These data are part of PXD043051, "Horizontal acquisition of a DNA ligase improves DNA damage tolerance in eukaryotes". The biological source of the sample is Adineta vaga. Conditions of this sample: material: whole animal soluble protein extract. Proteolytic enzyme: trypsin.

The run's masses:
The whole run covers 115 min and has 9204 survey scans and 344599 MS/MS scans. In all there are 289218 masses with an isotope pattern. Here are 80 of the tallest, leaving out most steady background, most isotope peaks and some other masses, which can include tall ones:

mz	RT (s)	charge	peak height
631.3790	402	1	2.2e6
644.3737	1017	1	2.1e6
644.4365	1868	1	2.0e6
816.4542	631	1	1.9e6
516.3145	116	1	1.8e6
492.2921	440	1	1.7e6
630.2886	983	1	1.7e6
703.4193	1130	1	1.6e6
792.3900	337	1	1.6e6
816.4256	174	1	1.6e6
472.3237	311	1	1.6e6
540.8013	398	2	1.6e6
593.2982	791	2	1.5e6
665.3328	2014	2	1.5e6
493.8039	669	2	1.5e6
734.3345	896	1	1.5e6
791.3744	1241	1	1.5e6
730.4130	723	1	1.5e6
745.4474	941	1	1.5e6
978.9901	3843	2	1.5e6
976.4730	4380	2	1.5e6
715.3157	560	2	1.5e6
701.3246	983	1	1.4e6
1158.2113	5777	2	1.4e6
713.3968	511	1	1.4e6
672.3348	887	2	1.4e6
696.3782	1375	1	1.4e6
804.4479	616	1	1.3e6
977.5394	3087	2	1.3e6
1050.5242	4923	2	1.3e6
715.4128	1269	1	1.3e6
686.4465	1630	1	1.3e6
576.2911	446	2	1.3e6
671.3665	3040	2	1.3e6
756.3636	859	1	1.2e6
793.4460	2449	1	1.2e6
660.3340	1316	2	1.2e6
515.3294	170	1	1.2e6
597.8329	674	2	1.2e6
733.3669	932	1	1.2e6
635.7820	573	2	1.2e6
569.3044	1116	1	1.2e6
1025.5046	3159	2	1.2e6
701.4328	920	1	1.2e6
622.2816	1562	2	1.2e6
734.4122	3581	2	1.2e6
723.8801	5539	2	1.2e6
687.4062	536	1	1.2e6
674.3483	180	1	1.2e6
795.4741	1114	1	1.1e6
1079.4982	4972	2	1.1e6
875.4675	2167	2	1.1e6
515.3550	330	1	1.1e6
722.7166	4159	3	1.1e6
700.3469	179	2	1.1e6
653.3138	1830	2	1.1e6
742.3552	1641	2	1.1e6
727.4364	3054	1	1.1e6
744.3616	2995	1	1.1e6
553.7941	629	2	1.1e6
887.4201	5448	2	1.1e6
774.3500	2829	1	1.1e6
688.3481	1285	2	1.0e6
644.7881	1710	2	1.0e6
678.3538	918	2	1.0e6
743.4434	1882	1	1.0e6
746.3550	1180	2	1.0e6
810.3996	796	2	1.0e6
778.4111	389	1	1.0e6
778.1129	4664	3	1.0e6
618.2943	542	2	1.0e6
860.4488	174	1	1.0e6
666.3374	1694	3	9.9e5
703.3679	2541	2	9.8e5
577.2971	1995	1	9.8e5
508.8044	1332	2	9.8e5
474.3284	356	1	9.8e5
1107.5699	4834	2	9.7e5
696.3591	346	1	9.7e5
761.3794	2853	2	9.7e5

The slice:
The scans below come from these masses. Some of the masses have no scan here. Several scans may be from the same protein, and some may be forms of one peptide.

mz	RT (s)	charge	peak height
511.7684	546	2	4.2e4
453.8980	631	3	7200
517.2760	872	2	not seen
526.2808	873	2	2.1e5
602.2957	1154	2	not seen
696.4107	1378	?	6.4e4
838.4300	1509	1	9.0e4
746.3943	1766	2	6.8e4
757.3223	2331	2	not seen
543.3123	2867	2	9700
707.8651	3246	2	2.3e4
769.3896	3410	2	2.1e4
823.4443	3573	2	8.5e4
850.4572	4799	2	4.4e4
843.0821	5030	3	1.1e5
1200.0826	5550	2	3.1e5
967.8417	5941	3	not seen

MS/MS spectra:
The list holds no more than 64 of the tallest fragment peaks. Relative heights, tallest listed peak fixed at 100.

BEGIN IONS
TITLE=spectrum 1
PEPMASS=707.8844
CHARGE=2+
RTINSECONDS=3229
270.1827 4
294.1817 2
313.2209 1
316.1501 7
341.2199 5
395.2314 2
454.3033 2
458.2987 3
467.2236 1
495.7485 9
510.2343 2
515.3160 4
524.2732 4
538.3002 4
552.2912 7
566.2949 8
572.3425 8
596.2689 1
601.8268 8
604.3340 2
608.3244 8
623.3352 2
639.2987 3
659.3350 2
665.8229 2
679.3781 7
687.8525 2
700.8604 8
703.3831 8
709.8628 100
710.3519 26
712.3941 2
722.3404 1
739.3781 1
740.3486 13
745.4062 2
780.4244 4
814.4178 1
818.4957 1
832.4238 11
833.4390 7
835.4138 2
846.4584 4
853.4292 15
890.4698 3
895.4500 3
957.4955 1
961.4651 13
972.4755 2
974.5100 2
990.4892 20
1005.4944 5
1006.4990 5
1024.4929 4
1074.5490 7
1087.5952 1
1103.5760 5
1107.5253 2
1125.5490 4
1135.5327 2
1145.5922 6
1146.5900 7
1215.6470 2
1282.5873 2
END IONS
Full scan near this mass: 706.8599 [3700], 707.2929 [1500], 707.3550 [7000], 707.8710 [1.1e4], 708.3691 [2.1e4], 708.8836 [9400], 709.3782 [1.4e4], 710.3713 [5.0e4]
ID: AVVAIEEMGGPTIK
Est. probability: 99%
Competing matches: -
From: a variant or close relative of Cytochrome c peroxidase, mitochondrial (JYZ213_LOCUS28158, A0A818L0N2, Adineta steineri)
Peak annotations: 270.1827 is b3, 341.2199 is b4, 454.3033 is b5, 458.2987 is y4, 515.3160 is y5, 572.3425 is y6, 703.3831 is y7, 712.3941 is b7, 814.4178 is y8-H2O, 832.4238 is y8, 961.4651 is y9, 1074.5490 is y10, 1145.5922 is y11, 1146.5900 is y11 M+1

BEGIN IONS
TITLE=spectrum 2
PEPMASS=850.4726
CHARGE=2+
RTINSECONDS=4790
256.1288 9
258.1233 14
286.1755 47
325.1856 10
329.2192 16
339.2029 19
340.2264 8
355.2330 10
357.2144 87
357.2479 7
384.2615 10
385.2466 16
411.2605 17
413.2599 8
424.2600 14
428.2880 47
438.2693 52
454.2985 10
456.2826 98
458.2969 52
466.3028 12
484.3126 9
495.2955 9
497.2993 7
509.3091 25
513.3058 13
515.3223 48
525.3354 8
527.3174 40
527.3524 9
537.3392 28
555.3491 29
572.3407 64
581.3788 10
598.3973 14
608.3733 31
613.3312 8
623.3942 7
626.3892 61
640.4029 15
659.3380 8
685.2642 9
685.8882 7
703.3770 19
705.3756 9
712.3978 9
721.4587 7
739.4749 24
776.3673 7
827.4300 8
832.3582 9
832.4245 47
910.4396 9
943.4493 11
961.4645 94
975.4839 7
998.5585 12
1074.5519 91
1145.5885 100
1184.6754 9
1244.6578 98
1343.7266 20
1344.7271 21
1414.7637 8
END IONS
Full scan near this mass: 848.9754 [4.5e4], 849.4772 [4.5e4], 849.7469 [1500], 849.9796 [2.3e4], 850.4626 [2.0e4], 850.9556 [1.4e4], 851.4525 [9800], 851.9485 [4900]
Relative to scan 1, this peptide measures about 285.18 Da heavier. Shared peaks include that scan's y4, y5, y6, y7, y8, y9, y10 and y11. Shifted by that mass: scan 1's b3 to 555.3491 (b6 here), b4 to 626.3892 (b7 here), b5 to 739.4749 (b8 here).
ID: TLAAVVAIEEMGGPTIK
Est. probability: 99%
Competing matches: -
From: a variant or close relative of Cytochrome c peroxidase, mitochondrial (JYZ213_LOCUS28158, A0A818L0N2, Adineta steineri)
Peak annotations: 256.1288 is internal GPT, 286.1755 is b3, 329.2192 is a4, 339.2029 is b4-H2O, 355.2330 is internal LAAV, 357.2144 is b4, 428.2880 is a5, 438.2693 is b5-H2O, 456.2826 is b5, 458.2969 is y4, 515.3223 is y5, 527.3524 is a6, 537.3392 is b6-H2O, 555.3491 is b6, 572.3407 is y6, 598.3973 is a7, 608.3733 is b7-H2O, 626.3892 is b7, 703.3770 is y7, 721.4587 is b8-H2O, 739.4749 is b8, 832.4245 is y8, 943.4493 is y9-H2O, 961.4645 is y9, 1074.5519 is y10, 1145.5885 is y11, 1244.6578 is y12, 1343.7266 is y13, 1344.7271 is y13 M+1, 1414.7637 is y14

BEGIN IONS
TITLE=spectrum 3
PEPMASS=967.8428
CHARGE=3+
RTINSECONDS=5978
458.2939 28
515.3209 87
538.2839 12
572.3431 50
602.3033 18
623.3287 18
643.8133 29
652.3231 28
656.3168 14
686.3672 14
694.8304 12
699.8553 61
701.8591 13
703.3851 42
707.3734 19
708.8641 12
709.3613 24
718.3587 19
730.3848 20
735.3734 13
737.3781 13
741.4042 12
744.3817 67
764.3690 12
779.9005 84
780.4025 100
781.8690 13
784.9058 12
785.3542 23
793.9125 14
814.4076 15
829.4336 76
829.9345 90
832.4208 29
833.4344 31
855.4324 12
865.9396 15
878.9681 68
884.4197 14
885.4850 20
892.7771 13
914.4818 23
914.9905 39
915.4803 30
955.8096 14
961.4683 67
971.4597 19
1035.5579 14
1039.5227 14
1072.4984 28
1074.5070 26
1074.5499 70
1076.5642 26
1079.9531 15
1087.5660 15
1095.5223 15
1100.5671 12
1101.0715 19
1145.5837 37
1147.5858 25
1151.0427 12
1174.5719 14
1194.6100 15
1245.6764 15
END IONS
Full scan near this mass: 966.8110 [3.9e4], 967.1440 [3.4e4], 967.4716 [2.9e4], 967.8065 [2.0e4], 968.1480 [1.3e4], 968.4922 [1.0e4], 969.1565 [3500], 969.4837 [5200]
Compared with scan 2, this peptide measures about 1201.58 Da heavier. Shared peaks include that scan's y4, y5, y6, y7, y8, y9, y10 and y11.
ID: AHPGLTYADLYTLAAVVAIEEMGGPTIK
Est. probability: 99%
Competing matches: -
From: a variant or close relative of Cytochrome c peroxidase, mitochondrial (JYZ213_LOCUS28158, A0A818L0N2, Adineta steineri)
Peak annotations: 458.2939 is y4, 515.3209 is y5, 572.3431 is y6, 652.3231 is b12^2+, 699.8553 is b13-H2O^2+, 703.3851 is y7, 708.8641 is b13^2+, 735.3734 is b14-H2O^2+, 744.3817 is b14^2+, 779.9005 is b15^2+, 780.4025 is b15^2+ M+1, 814.4076 is y8-H2O, 829.4336 is b16^2+, 829.9345 is b16^2+ M+1, 832.4208 is y8, 878.9681 is b17^2+, 914.4818 is b18^2+, 914.9905 is b18^2+ M+1, 961.4683 is y9, 1035.5579 is b20^2+, 1039.5227 is b10, 1074.5499 is y10, 1145.5837 is y11

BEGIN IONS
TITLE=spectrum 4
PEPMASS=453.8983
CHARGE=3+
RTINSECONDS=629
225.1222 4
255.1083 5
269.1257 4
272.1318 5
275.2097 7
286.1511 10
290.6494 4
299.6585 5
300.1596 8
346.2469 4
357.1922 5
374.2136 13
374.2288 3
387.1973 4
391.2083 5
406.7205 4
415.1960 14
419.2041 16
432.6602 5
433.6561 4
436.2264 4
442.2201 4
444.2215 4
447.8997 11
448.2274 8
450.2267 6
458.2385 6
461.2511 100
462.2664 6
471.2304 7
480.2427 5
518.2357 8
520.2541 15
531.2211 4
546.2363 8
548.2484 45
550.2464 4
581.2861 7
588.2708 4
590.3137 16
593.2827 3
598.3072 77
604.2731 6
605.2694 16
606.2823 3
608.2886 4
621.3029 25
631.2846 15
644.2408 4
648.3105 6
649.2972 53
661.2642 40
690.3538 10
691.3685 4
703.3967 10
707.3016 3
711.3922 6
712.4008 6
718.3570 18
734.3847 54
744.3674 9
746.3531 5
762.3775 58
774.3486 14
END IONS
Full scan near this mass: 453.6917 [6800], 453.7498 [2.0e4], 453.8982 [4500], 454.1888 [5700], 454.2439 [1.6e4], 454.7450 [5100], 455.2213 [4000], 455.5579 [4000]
ID: RDFETLHSAQR
Est. probability: 99%
Competing matches: -
From: Uncharacterized protein (QVE165_LOCUS4864, A0A813TUV1, Adineta steineri)
Peak annotations: 255.1083 is b2-NH3, 272.1318 is b2, 286.1511 is y2-NH3, 290.6494 is y5-H2O^2+, 299.6585 is y5^2+, 357.1922 is y3-NH3, 374.2136 is y3, 391.2083 is a3, 406.7205 is y7^2+, 419.2041 is b3, 444.2215 is y4-NH3, 447.8997 is precursor-H2O^3+, 448.2274 is precursor-NH3^3+, 450.2267 is b7^2+, 461.2511 is y4, 520.2541 is b9-H2O^2+, 531.2211 is b4-NH3, 548.2484 is b4, 581.2861 is y5-NH3, 593.2827 is b10^2+, 598.3072 is y5, 621.3029 is a5, 631.2846 is b5-H2O, 649.2972 is b5, 711.3922 is y6, 734.3847 is a6, 744.3674 is b6-H2O, 762.3775 is b6

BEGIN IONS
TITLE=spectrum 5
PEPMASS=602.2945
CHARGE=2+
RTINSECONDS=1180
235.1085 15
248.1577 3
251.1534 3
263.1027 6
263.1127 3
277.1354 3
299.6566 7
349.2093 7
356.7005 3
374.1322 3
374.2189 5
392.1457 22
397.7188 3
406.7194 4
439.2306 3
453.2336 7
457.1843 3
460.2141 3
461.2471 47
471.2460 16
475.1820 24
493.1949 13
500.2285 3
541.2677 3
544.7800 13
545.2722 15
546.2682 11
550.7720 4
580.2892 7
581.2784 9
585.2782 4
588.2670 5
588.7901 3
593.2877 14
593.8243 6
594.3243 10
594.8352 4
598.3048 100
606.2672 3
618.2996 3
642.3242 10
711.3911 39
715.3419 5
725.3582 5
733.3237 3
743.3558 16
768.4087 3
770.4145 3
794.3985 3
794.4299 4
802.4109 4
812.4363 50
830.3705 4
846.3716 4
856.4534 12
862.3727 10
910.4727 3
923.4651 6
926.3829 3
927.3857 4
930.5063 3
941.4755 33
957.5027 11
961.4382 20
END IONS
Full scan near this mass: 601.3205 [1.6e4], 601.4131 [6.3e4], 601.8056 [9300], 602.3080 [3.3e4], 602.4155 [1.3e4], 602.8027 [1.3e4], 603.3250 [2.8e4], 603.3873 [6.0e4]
Relative to scan 4, the neutral mass is about 156.10 Da lighter. The peaks in common include scan 4's y3, y4, y5, y5^2+, y6 and y7^2+. Moved by the same mass: scan 4's b3 to 263.1027 (b2 here), b4 to 392.1457 (b3 here), b5 to 493.1949 (b4 here).
ID: DFETLHSAQR
Est. probability: 99%
Competing matches: -
From: Uncharacterized protein (QVE165_LOCUS4864, A0A813TUV1, Adineta steineri)
Peak annotations: 235.1085 is a2, 263.1027 is b2, 299.6566 is y5^2+, 374.1322 is b3-H2O, 374.2189 is y3, 392.1457 is b3, 397.7188 is y7-H2O^2+, 406.7194 is y7^2+, 439.2306 is internal TLHS, 461.2471 is y4, 471.2460 is y8^2+, 475.1820 is b4-H2O, 493.1949 is b4, 544.7800 is y9^2+, 580.2892 is y5-H2O, 581.2784 is y5-NH3, 588.2670 is b5-H2O, 593.2877 is precursor-H2O^2+, 598.3048 is y5, 711.3911 is y6, 794.4299 is y7-H2O, 812.4363 is y7, 830.3705 is b7, 923.4651 is y8-H2O, 941.4755 is y8
Looks chimeric with: AADRLDTLTTK (2+, m/z 602.83): 349.2093 is y3, 642.3242 is b6, 856.4534 is b8, 957.5027 is b9

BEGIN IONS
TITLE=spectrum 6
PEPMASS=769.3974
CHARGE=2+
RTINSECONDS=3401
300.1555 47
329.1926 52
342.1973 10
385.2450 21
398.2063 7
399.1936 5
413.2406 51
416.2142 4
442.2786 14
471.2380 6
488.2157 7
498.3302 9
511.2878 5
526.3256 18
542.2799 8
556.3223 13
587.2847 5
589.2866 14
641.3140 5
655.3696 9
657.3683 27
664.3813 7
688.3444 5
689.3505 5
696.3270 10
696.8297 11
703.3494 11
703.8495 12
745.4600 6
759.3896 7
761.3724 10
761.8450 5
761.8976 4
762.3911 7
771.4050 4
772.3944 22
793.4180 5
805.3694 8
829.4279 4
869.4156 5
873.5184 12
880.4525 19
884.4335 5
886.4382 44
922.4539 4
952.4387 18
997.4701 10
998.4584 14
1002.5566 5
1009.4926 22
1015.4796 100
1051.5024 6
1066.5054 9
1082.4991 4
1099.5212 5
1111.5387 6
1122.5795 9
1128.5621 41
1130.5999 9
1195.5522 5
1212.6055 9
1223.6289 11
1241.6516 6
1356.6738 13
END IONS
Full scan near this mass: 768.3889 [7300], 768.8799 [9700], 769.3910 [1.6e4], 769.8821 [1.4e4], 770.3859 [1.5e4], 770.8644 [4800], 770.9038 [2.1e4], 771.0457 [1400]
ID: SNITLESEINVYR
Est. probability: 90%
Competing matches: -
From: Uncharacterized protein (QVE165_LOCUS4864, A0A813TUV1, Adineta steineri)
Peak annotations: 398.2063 is b4-H2O, 416.2142 is b4, 511.2878 is b5-H2O, 641.3140 is b6-NH3, 664.3813 is y5, 793.4180 is y6, 880.4525 is y7, 1009.4926 is y8, 1122.5795 is y9, 1223.6289 is y10
Looks chimeric with: FPNEVFGNISDDGK (2+, m/z 769.86): 488.2157 is b4, 587.2847 is b5, 805.3694 is y8, 952.4387 is y9, 1051.5024 is y10

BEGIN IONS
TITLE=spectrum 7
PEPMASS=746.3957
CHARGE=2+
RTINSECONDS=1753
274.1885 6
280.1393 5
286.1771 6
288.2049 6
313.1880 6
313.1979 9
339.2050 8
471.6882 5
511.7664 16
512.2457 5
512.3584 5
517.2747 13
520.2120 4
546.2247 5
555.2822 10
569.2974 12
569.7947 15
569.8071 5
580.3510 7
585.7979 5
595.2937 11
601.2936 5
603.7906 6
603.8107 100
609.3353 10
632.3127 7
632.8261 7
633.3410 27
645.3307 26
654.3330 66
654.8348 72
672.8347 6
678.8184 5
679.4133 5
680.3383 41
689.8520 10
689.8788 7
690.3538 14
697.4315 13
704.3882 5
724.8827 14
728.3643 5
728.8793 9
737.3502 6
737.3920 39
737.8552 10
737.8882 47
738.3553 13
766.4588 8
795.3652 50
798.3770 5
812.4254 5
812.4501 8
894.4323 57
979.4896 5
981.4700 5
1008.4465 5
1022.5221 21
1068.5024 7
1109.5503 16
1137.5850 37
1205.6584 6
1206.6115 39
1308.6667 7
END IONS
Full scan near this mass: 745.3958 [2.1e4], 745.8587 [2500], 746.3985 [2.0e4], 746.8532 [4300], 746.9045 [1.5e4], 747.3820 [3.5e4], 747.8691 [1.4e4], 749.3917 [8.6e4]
ID: LATPSKVDYNEVR
Est. probability: 99%
Competing matches: -
From: Cytochrome c peroxidase, mitochondrial (JYZ213_LOCUS28158, A0A818L0N2, Adineta steineri)
Peak annotations: 274.1885 is y2, 286.1771 is b3, 313.1880 is internal PSK, 511.7664 is y8^2+, 517.2747 is y4, 555.2822 is y9^2+, 580.3510 is b6-H2O, 595.2937 is y10-NH3^2+, 601.2936 is b11-NH3^2+, 603.8107 is y10^2+, 645.3307 is y11-H2O^2+, 654.3330 is y11^2+, 654.8348 is y11^2+ M+1, 679.4133 is b7-H2O, 680.3383 is y5, 689.8520 is y12^2+, 690.3538 is y12^2+ M+1, 697.4315 is b7, 737.3920 is precursor-H2O^2+, 737.8882 is precursor-NH3^2+, 795.3652 is y6, 812.4501 is b8, 894.4323 is y7, 1022.5221 is y8, 1109.5503 is y9, 1206.6115 is y10

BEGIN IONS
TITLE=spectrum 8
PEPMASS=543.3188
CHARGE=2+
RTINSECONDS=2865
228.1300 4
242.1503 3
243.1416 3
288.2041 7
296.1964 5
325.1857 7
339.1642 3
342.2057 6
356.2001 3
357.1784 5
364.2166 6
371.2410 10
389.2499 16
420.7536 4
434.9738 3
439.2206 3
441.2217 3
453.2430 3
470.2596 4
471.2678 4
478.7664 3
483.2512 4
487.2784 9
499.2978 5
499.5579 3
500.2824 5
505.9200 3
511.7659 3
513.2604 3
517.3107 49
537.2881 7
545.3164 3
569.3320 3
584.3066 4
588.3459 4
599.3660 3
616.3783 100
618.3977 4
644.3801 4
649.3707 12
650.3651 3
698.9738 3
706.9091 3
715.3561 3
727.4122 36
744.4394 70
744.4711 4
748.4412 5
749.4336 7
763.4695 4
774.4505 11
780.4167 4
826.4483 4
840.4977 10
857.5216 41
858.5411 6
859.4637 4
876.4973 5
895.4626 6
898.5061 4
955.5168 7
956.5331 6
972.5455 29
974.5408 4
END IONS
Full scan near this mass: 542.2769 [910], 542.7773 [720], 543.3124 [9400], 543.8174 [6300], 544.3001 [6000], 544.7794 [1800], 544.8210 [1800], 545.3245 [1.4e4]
ID: LDLQVQTLR
Est. probability: 99%
Competing matches: -
From: Uncharacterized protein (QVE165_LOCUS4864, A0A813TUV1, Adineta steineri)
Peak annotations: 242.1503 is internal LQ, 288.2041 is y2, 342.2057 is b3, 357.1784 is internal DLQ, 371.2410 is y3-H2O, 389.2499 is y3, 420.7536 is y7-NH3^2+, 453.2430 is b4-NH3, 470.2596 is b4, 499.2978 is y4-H2O, 500.2824 is y4-NH3, 517.3107 is y4, 569.3320 is b5, 616.3783 is y5, 727.4122 is y6-NH3, 744.4394 is y6, 780.4167 is b7-H2O, 840.4977 is y7-NH3, 857.5216 is y7, 955.5168 is y8-NH3, 972.5455 is y8

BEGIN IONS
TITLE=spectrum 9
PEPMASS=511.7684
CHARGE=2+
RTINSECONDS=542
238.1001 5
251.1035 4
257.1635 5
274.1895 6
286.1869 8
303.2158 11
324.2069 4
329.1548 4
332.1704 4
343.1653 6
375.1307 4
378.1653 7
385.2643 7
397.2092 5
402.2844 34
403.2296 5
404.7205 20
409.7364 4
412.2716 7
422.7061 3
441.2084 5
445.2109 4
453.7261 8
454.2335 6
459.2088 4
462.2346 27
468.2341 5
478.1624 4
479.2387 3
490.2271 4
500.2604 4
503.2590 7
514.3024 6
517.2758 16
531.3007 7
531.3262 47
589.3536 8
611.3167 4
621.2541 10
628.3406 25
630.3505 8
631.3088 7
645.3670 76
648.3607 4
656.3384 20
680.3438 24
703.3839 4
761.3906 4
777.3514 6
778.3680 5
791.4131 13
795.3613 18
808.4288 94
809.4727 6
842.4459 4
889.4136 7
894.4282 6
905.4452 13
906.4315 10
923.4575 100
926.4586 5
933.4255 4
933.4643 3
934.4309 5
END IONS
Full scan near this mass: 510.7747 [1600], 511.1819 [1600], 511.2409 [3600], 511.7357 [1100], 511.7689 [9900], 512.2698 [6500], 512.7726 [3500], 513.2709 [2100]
ID: VDYNEVRK
Est. probability: 95%
Competing matches: -
From: Cytochrome c peroxidase, mitochondrial (JYZ213_LOCUS28158, A0A818L0N2, Adineta steineri)
Peak annotations: 257.1635 is y4-H2O^2+, 286.1869 is y2-NH3, 303.2158 is y2, 378.1653 is b3, 402.2844 is y3, 404.7205 is y6^2+, 453.7261 is y7-NH3^2+, 462.2346 is y7^2+, 503.2590 is precursor-NH3^2+, 514.3024 is y4-NH3, 531.3262 is y4, 621.2541 is b5, 628.3406 is y5-NH3, 645.3670 is y5, 791.4131 is y6-NH3, 808.4288 is y6, 905.4452 is y7-H2O, 906.4315 is y7-NH3, 923.4575 is y7

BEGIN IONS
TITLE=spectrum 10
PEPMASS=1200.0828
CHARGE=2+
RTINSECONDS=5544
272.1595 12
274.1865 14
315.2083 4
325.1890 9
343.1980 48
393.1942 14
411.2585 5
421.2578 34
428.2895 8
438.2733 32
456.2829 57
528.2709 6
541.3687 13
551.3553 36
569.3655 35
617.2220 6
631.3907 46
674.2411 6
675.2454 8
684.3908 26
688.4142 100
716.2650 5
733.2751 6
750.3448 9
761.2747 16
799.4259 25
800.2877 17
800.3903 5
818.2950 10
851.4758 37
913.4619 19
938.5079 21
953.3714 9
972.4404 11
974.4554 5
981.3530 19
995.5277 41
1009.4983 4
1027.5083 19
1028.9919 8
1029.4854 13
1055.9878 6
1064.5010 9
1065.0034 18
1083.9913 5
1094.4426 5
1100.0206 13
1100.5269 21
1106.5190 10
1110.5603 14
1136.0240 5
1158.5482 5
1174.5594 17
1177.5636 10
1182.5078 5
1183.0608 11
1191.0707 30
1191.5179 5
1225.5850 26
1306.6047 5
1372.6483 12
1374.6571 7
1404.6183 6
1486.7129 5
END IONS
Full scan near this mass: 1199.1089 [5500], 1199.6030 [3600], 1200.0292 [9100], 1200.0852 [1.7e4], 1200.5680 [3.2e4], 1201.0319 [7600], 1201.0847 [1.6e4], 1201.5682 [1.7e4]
ID: [+57.0215]-SVAALLDDANFDDGSYGPLFVR
Est. probability: 55%
Competing matches: SVAALLD[+57.0215]DANFDDGSYGPLFVR (10%); SVAALLDD[+57.0215]ANFDDGSYGPLFVR (10%)
Positional isomers that this scan does not fully resolve.
From: Cytochrome c peroxidase, mitochondrial (JYZ213_LOCUS28158, A0A818L0N2, Adineta steineri), if the peptide is right
Peak annotations (best match): 274.1865 is y2, 421.2578 is y3, 631.3907 is y5, 688.4142 is y6, 851.4758 is y7, 913.4619 is b9, 938.5079 is y8, 995.5277 is y9, 1009.4983 is b10-H2O, 1027.5083 is b10, 1110.5603 is y10, 1174.5594 is b11, 1191.0707 is precursor-H2O^2+, 1225.5850 is y11, 1372.6483 is y12, 1404.6183 is b13

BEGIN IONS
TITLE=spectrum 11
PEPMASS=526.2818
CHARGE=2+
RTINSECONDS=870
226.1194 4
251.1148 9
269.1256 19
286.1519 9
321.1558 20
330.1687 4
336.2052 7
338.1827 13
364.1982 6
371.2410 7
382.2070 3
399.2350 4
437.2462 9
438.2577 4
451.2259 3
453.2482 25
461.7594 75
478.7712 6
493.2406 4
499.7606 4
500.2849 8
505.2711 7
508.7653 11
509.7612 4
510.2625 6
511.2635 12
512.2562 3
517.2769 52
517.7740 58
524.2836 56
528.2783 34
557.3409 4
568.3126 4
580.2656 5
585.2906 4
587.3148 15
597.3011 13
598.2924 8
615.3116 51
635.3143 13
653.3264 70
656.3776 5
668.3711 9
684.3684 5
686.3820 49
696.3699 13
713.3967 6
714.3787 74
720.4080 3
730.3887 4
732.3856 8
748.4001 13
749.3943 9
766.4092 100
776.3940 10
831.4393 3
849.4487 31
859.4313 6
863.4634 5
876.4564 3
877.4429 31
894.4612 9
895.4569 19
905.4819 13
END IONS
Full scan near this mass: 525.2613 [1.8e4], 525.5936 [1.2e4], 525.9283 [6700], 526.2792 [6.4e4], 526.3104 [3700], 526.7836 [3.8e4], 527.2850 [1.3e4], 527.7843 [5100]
ID: ERLESVYR
Est. probability: 99%
Competing matches: -
From: a variant or close relative of Cytochrome c peroxidase, mitochondrial (JYZ213_LOCUS28158, A0A818L0N2, Adineta steineri)
Peak annotations: 269.1256 is b2-NH3, 286.1519 is b2, 321.1558 is y2-NH3, 330.1687 is internal LES, 338.1827 is y2, 371.2410 is a3, 382.2070 is b3-NH3, 399.2350 is b3, 453.2482 is y7-NH3^2+, 461.7594 is y7^2+, 500.2849 is a4, 510.2625 is b4-H2O, 517.2769 is precursor-H2O^2+, 517.7740 is precursor-H2O^2+ M+1, 524.2836 is y4, 528.2783 is b4, 587.3148 is a5, 597.3011 is b5-H2O, 615.3116 is b5, 635.3143 is y5-H2O, 653.3264 is y5, 686.3820 is a6, 696.3699 is b6-H2O, 714.3787 is b6, 748.4001 is y6-H2O, 766.4092 is y6, 849.4487 is a7, 859.4313 is b7-H2O, 877.4429 is b7, 905.4819 is y7-NH3

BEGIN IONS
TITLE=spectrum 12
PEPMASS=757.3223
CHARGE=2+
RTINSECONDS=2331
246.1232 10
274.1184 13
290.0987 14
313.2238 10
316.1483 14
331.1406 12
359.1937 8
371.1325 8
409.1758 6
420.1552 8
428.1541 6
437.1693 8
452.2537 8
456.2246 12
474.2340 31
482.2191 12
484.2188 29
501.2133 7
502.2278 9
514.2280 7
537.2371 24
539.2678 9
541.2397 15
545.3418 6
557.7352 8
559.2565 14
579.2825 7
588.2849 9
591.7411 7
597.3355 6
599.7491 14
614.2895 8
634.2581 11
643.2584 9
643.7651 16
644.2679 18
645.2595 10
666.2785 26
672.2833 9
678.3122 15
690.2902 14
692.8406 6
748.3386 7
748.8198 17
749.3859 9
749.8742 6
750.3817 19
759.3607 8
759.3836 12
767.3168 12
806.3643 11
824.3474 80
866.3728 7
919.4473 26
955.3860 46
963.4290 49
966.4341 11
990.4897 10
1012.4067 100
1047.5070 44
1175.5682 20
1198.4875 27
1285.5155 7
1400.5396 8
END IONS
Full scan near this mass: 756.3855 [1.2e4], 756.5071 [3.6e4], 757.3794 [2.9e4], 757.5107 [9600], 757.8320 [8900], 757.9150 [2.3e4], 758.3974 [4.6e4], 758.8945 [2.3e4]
ID: LDSWGMGTEC[+57.0215]ETK
Est. probability: 99%
Competing matches: -
From: Uncharacterized protein (QVE165_LOCUS4864, A0A813TUV1, Adineta steineri)
Peak annotations: 246.1232 is internal SW-CO, 274.1184 is internal SW, 316.1483 is b3, 331.1406 is internal SWG, 359.1937 is y3-H2O, 474.2340 is a4, 484.2188 is b4-H2O, 502.2278 is b4, 537.2371 is y4, 541.2397 is b5-H2O, 559.2565 is b5, 599.7491 is y10^2+, 634.2581 is y11-H2O^2+, 643.2584 is y11^2+, 666.2785 is y5, 672.2833 is b6-H2O, 690.2902 is b6, 748.8198 is precursor-NH3^2+, 767.3168 is y6, 824.3474 is y7, 955.3860 is y8, 1012.4067 is y9, 1198.4875 is y10, 1285.5155 is y11, 1400.5396 is y12

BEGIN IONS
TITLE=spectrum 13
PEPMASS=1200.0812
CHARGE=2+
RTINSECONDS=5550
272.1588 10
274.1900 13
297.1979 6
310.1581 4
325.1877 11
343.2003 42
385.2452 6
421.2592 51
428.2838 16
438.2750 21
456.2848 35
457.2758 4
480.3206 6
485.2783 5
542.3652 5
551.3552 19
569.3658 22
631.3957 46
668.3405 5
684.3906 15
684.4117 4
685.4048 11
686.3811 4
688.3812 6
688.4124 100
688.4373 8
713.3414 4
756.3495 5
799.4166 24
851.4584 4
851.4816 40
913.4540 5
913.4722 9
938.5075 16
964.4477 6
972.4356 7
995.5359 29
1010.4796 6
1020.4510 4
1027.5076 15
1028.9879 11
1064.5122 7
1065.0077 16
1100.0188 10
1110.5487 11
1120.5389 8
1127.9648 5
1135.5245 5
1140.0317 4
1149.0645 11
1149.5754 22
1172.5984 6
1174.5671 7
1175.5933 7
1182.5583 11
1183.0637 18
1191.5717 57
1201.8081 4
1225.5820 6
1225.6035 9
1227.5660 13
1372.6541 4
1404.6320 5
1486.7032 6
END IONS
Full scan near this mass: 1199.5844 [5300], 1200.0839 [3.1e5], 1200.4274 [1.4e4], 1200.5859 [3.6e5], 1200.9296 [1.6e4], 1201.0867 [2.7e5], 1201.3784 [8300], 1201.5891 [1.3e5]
ID: [+57.0215]-SVAALLDDANFDDGSYGPLFVR
Est. probability: 30%
Competing matches: SVAALLD[+57.0215]DANFDDGSYGPLFVR (20%); SVAALLDD[+57.0215]ANFDDGSYGPLFVR (20%)
Positional isomers that this scan does not fully resolve.
From: Cytochrome c peroxidase, mitochondrial (JYZ213_LOCUS28158, A0A818L0N2, Adineta steineri), if the peptide is right
Peak annotations (best match): 274.1900 is y2, 421.2592 is y3, 631.3957 is y5, 688.4124 is y6, 851.4816 is y7, 913.4540 is b9, 938.5075 is y8, 995.5359 is y9, 1010.4796 is b10-NH3, 1027.5076 is b10, 1110.5487 is y10, 1174.5671 is b11, 1191.5717 is precursor-NH3^2+, 1225.5820 is y11, 1372.6541 is y12, 1404.6320 is b13, 1486.7032 is y13

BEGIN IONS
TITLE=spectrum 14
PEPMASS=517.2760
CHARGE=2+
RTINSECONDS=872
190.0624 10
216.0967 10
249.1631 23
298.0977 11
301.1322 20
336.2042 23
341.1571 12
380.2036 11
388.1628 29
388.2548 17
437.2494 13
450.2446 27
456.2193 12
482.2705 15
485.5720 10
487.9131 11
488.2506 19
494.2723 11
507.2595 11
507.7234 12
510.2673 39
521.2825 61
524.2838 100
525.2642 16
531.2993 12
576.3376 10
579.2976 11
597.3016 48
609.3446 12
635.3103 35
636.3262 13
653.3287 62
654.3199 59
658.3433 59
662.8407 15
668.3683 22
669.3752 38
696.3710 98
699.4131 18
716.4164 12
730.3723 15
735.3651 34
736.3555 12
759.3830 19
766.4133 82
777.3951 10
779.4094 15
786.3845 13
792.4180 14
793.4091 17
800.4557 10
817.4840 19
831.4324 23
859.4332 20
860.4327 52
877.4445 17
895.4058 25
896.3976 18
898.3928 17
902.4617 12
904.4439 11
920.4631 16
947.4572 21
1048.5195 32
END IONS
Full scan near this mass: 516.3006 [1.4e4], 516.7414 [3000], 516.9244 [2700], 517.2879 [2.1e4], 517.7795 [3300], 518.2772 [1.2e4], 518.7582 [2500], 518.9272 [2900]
Relative to scan 11, the neutral mass is about 18.01 Da lighter. The peaks in common include that scan's y4, y5 and y6. Shifted by that mass: that scan's b4 to 510.2673, b5 to 597.3016, b6 to 696.3710, b7 to 859.4332.
ID: [-18.0106]-ERLESVYR
Est. probability: 60%
Competing matches: -
From: a variant or close relative of Cytochrome c peroxidase, mitochondrial (JYZ213_LOCUS28158, A0A818L0N2, Adineta steineri), if the peptide is right
Peak annotations: 437.2494 is y3, 482.2705 is a4, 507.2595 is y4-NH3, 510.2673 is b4, 524.2838 is y4, 597.3016 is b5, 635.3103 is y5-H2O, 653.3287 is y5, 696.3710 is b6, 766.4133 is y6, 859.4332 is b7

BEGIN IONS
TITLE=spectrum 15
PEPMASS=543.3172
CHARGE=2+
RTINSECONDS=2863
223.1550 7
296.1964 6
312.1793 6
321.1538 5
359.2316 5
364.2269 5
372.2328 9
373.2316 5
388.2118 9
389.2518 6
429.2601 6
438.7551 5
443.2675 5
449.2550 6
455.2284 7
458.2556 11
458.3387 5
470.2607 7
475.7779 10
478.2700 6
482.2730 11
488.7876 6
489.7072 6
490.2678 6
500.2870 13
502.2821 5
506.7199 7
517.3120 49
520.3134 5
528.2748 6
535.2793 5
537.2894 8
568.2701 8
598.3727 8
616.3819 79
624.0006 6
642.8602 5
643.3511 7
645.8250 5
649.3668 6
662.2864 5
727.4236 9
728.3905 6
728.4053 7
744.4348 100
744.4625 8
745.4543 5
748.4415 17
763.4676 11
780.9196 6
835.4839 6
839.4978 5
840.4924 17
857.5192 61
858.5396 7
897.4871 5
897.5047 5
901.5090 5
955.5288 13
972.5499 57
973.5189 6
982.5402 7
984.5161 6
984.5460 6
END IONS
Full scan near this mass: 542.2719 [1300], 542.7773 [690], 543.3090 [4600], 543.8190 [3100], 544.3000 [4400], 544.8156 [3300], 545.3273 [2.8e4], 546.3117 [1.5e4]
The same precursor as scan 8 and at about the same time. The peaks in common include that scan's b4, y3, y4, y5, y6, y7 and y8.
ID: LDLQVQTLR
Est. probability: 99%
Competing matches: -
From: Uncharacterized protein (QVE165_LOCUS4864, A0A813TUV1, Adineta steineri)
Peak annotations: 389.2518 is y3, 429.2601 is y7^2+, 470.2607 is b4, 478.2700 is y8-NH3^2+, 500.2870 is y4-NH3, 517.3120 is y4, 598.3727 is y5-H2O, 616.3819 is y5, 727.4236 is y6-NH3, 744.4348 is y6, 839.4978 is y7-H2O, 840.4924 is y7-NH3, 857.5192 is y7, 955.5288 is y8-NH3, 972.5499 is y8

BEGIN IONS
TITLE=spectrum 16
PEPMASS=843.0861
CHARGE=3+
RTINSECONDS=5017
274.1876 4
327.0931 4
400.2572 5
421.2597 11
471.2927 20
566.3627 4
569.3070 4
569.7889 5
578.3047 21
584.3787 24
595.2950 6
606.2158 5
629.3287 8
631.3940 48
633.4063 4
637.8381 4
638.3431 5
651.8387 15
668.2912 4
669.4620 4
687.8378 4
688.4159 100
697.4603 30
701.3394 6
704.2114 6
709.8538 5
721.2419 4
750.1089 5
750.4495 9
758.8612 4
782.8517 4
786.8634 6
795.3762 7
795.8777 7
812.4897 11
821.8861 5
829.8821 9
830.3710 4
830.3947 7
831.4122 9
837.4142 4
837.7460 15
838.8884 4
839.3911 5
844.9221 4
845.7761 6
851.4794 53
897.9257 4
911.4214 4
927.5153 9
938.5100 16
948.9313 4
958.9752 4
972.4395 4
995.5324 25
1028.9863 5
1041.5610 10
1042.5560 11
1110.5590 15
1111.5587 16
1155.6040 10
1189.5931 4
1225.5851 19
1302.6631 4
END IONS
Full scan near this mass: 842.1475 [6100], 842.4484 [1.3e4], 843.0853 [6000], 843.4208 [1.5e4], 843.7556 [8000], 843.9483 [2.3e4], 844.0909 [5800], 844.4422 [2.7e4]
ID: K[+57.0215]SVAALLDDANFDDGSYGPLFVR
Est. probability: 60%
Competing matches: KSVAALLD[+57.0215]DANFDDGSYGPLFVR (5%); KSVAALLDD[+57.0215]ANFDDGSYGPLFVR (5%)
Positional isomers that this scan does not fully resolve.
From: Cytochrome c peroxidase, mitochondrial (JYZ213_LOCUS28158, A0A818L0N2, Adineta steineri), if the peptide is right
Peak annotations (best match): 274.1876 is y2, 421.2597 is y3, 569.7889 is b11-NH3^2+, 578.3047 is b11^2+, 631.3940 is y5, 651.8387 is b12^2+, 688.4159 is y6, 786.8634 is b15-NH3^2+, 795.3762 is b15^2+, 795.8777 is b15^2+ M+1, 829.8821 is b16-H2O^2+, 837.4142 is precursor-NH3^3+, 838.8884 is b16^2+, 839.3911 is b16^2+ M+1, 851.4794 is y7, 911.4214 is b17-H2O^2+, 938.5100 is y8, 948.9313 is b18^2+, 995.5324 is y9, 1041.5610 is b10, 1042.5560 is b10 M+1, 1110.5590 is y10, 1111.5587 is y10 M+1, 1155.6040 is b11, 1225.5851 is y11, 1302.6631 is b12

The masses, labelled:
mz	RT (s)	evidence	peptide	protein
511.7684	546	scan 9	VDYNEVRK	Cytochrome c peroxidase, mitochondrial (A0A818L0N2)
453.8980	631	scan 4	RDFETLHSAQR	Uncharacterized protein (A0A813TUV1)
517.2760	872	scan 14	[-18.0106]-ERLESVYR (uncertain)	a variant or close relative of Cytochrome c peroxidase, mitochondrial (A0A818L0N2), if the peptide is right
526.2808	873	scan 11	ERLESVYR	a variant or close relative of Cytochrome c peroxidase, mitochondrial (A0A818L0N2)
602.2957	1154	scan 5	DFETLHSAQR	Uncharacterized protein (A0A813TUV1)
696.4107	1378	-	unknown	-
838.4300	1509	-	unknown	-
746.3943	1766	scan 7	LATPSKVDYNEVR	Cytochrome c peroxidase, mitochondrial (A0A818L0N2)
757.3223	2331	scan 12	LDSWGMGTEC[+57.0215]ETK	Uncharacterized protein (A0A813TUV1)
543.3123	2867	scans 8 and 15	LDLQVQTLR	Uncharacterized protein (A0A813TUV1)
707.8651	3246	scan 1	AVVAIEEMGGPTIK	a variant or close relative of Cytochrome c peroxidase, mitochondrial (A0A818L0N2)
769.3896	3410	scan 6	SNITLESEINVYR	Uncharacterized protein (A0A813TUV1)
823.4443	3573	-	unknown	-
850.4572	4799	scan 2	TLAAVVAIEEMGGPTIK	a variant or close relative of Cytochrome c peroxidase, mitochondrial (A0A818L0N2)
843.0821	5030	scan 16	K[+57.0215]SVAALLDDANFDDGSYGPLFVR (uncertain)	Cytochrome c peroxidase, mitochondrial (A0A818L0N2), if the peptide is right
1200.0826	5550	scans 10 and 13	[+57.0215]-SVAALLDDANFDDGSYGPLFVR (uncertain)	Cytochrome c peroxidase, mitochondrial (A0A818L0N2), if the peptide is right
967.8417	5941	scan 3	AHPGLTYADLYTLAAVVAIEEMGGPTIK	a variant or close relative of Cytochrome c peroxidase, mitochondrial (A0A818L0N2)

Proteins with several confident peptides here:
- Scans 1, 2, 3, 7, 9 and 11: 6 peptides of Cytochrome c peroxidase, mitochondrial (JYZ213_LOCUS28158, A0A818L0N2, Adineta steineri) or of its close relatives. Scans 10, 13, 14 and 16 may belong here too.
- Scans 4, 5, 6, 8, 12 and 15: 5 peptides of Uncharacterized protein (QVE165_LOCUS4864, A0A813TUV1, Adineta steineri). These scans cover residues 819-827, 872-882, 993-1005 and 1129-1141 of its 1643 residues.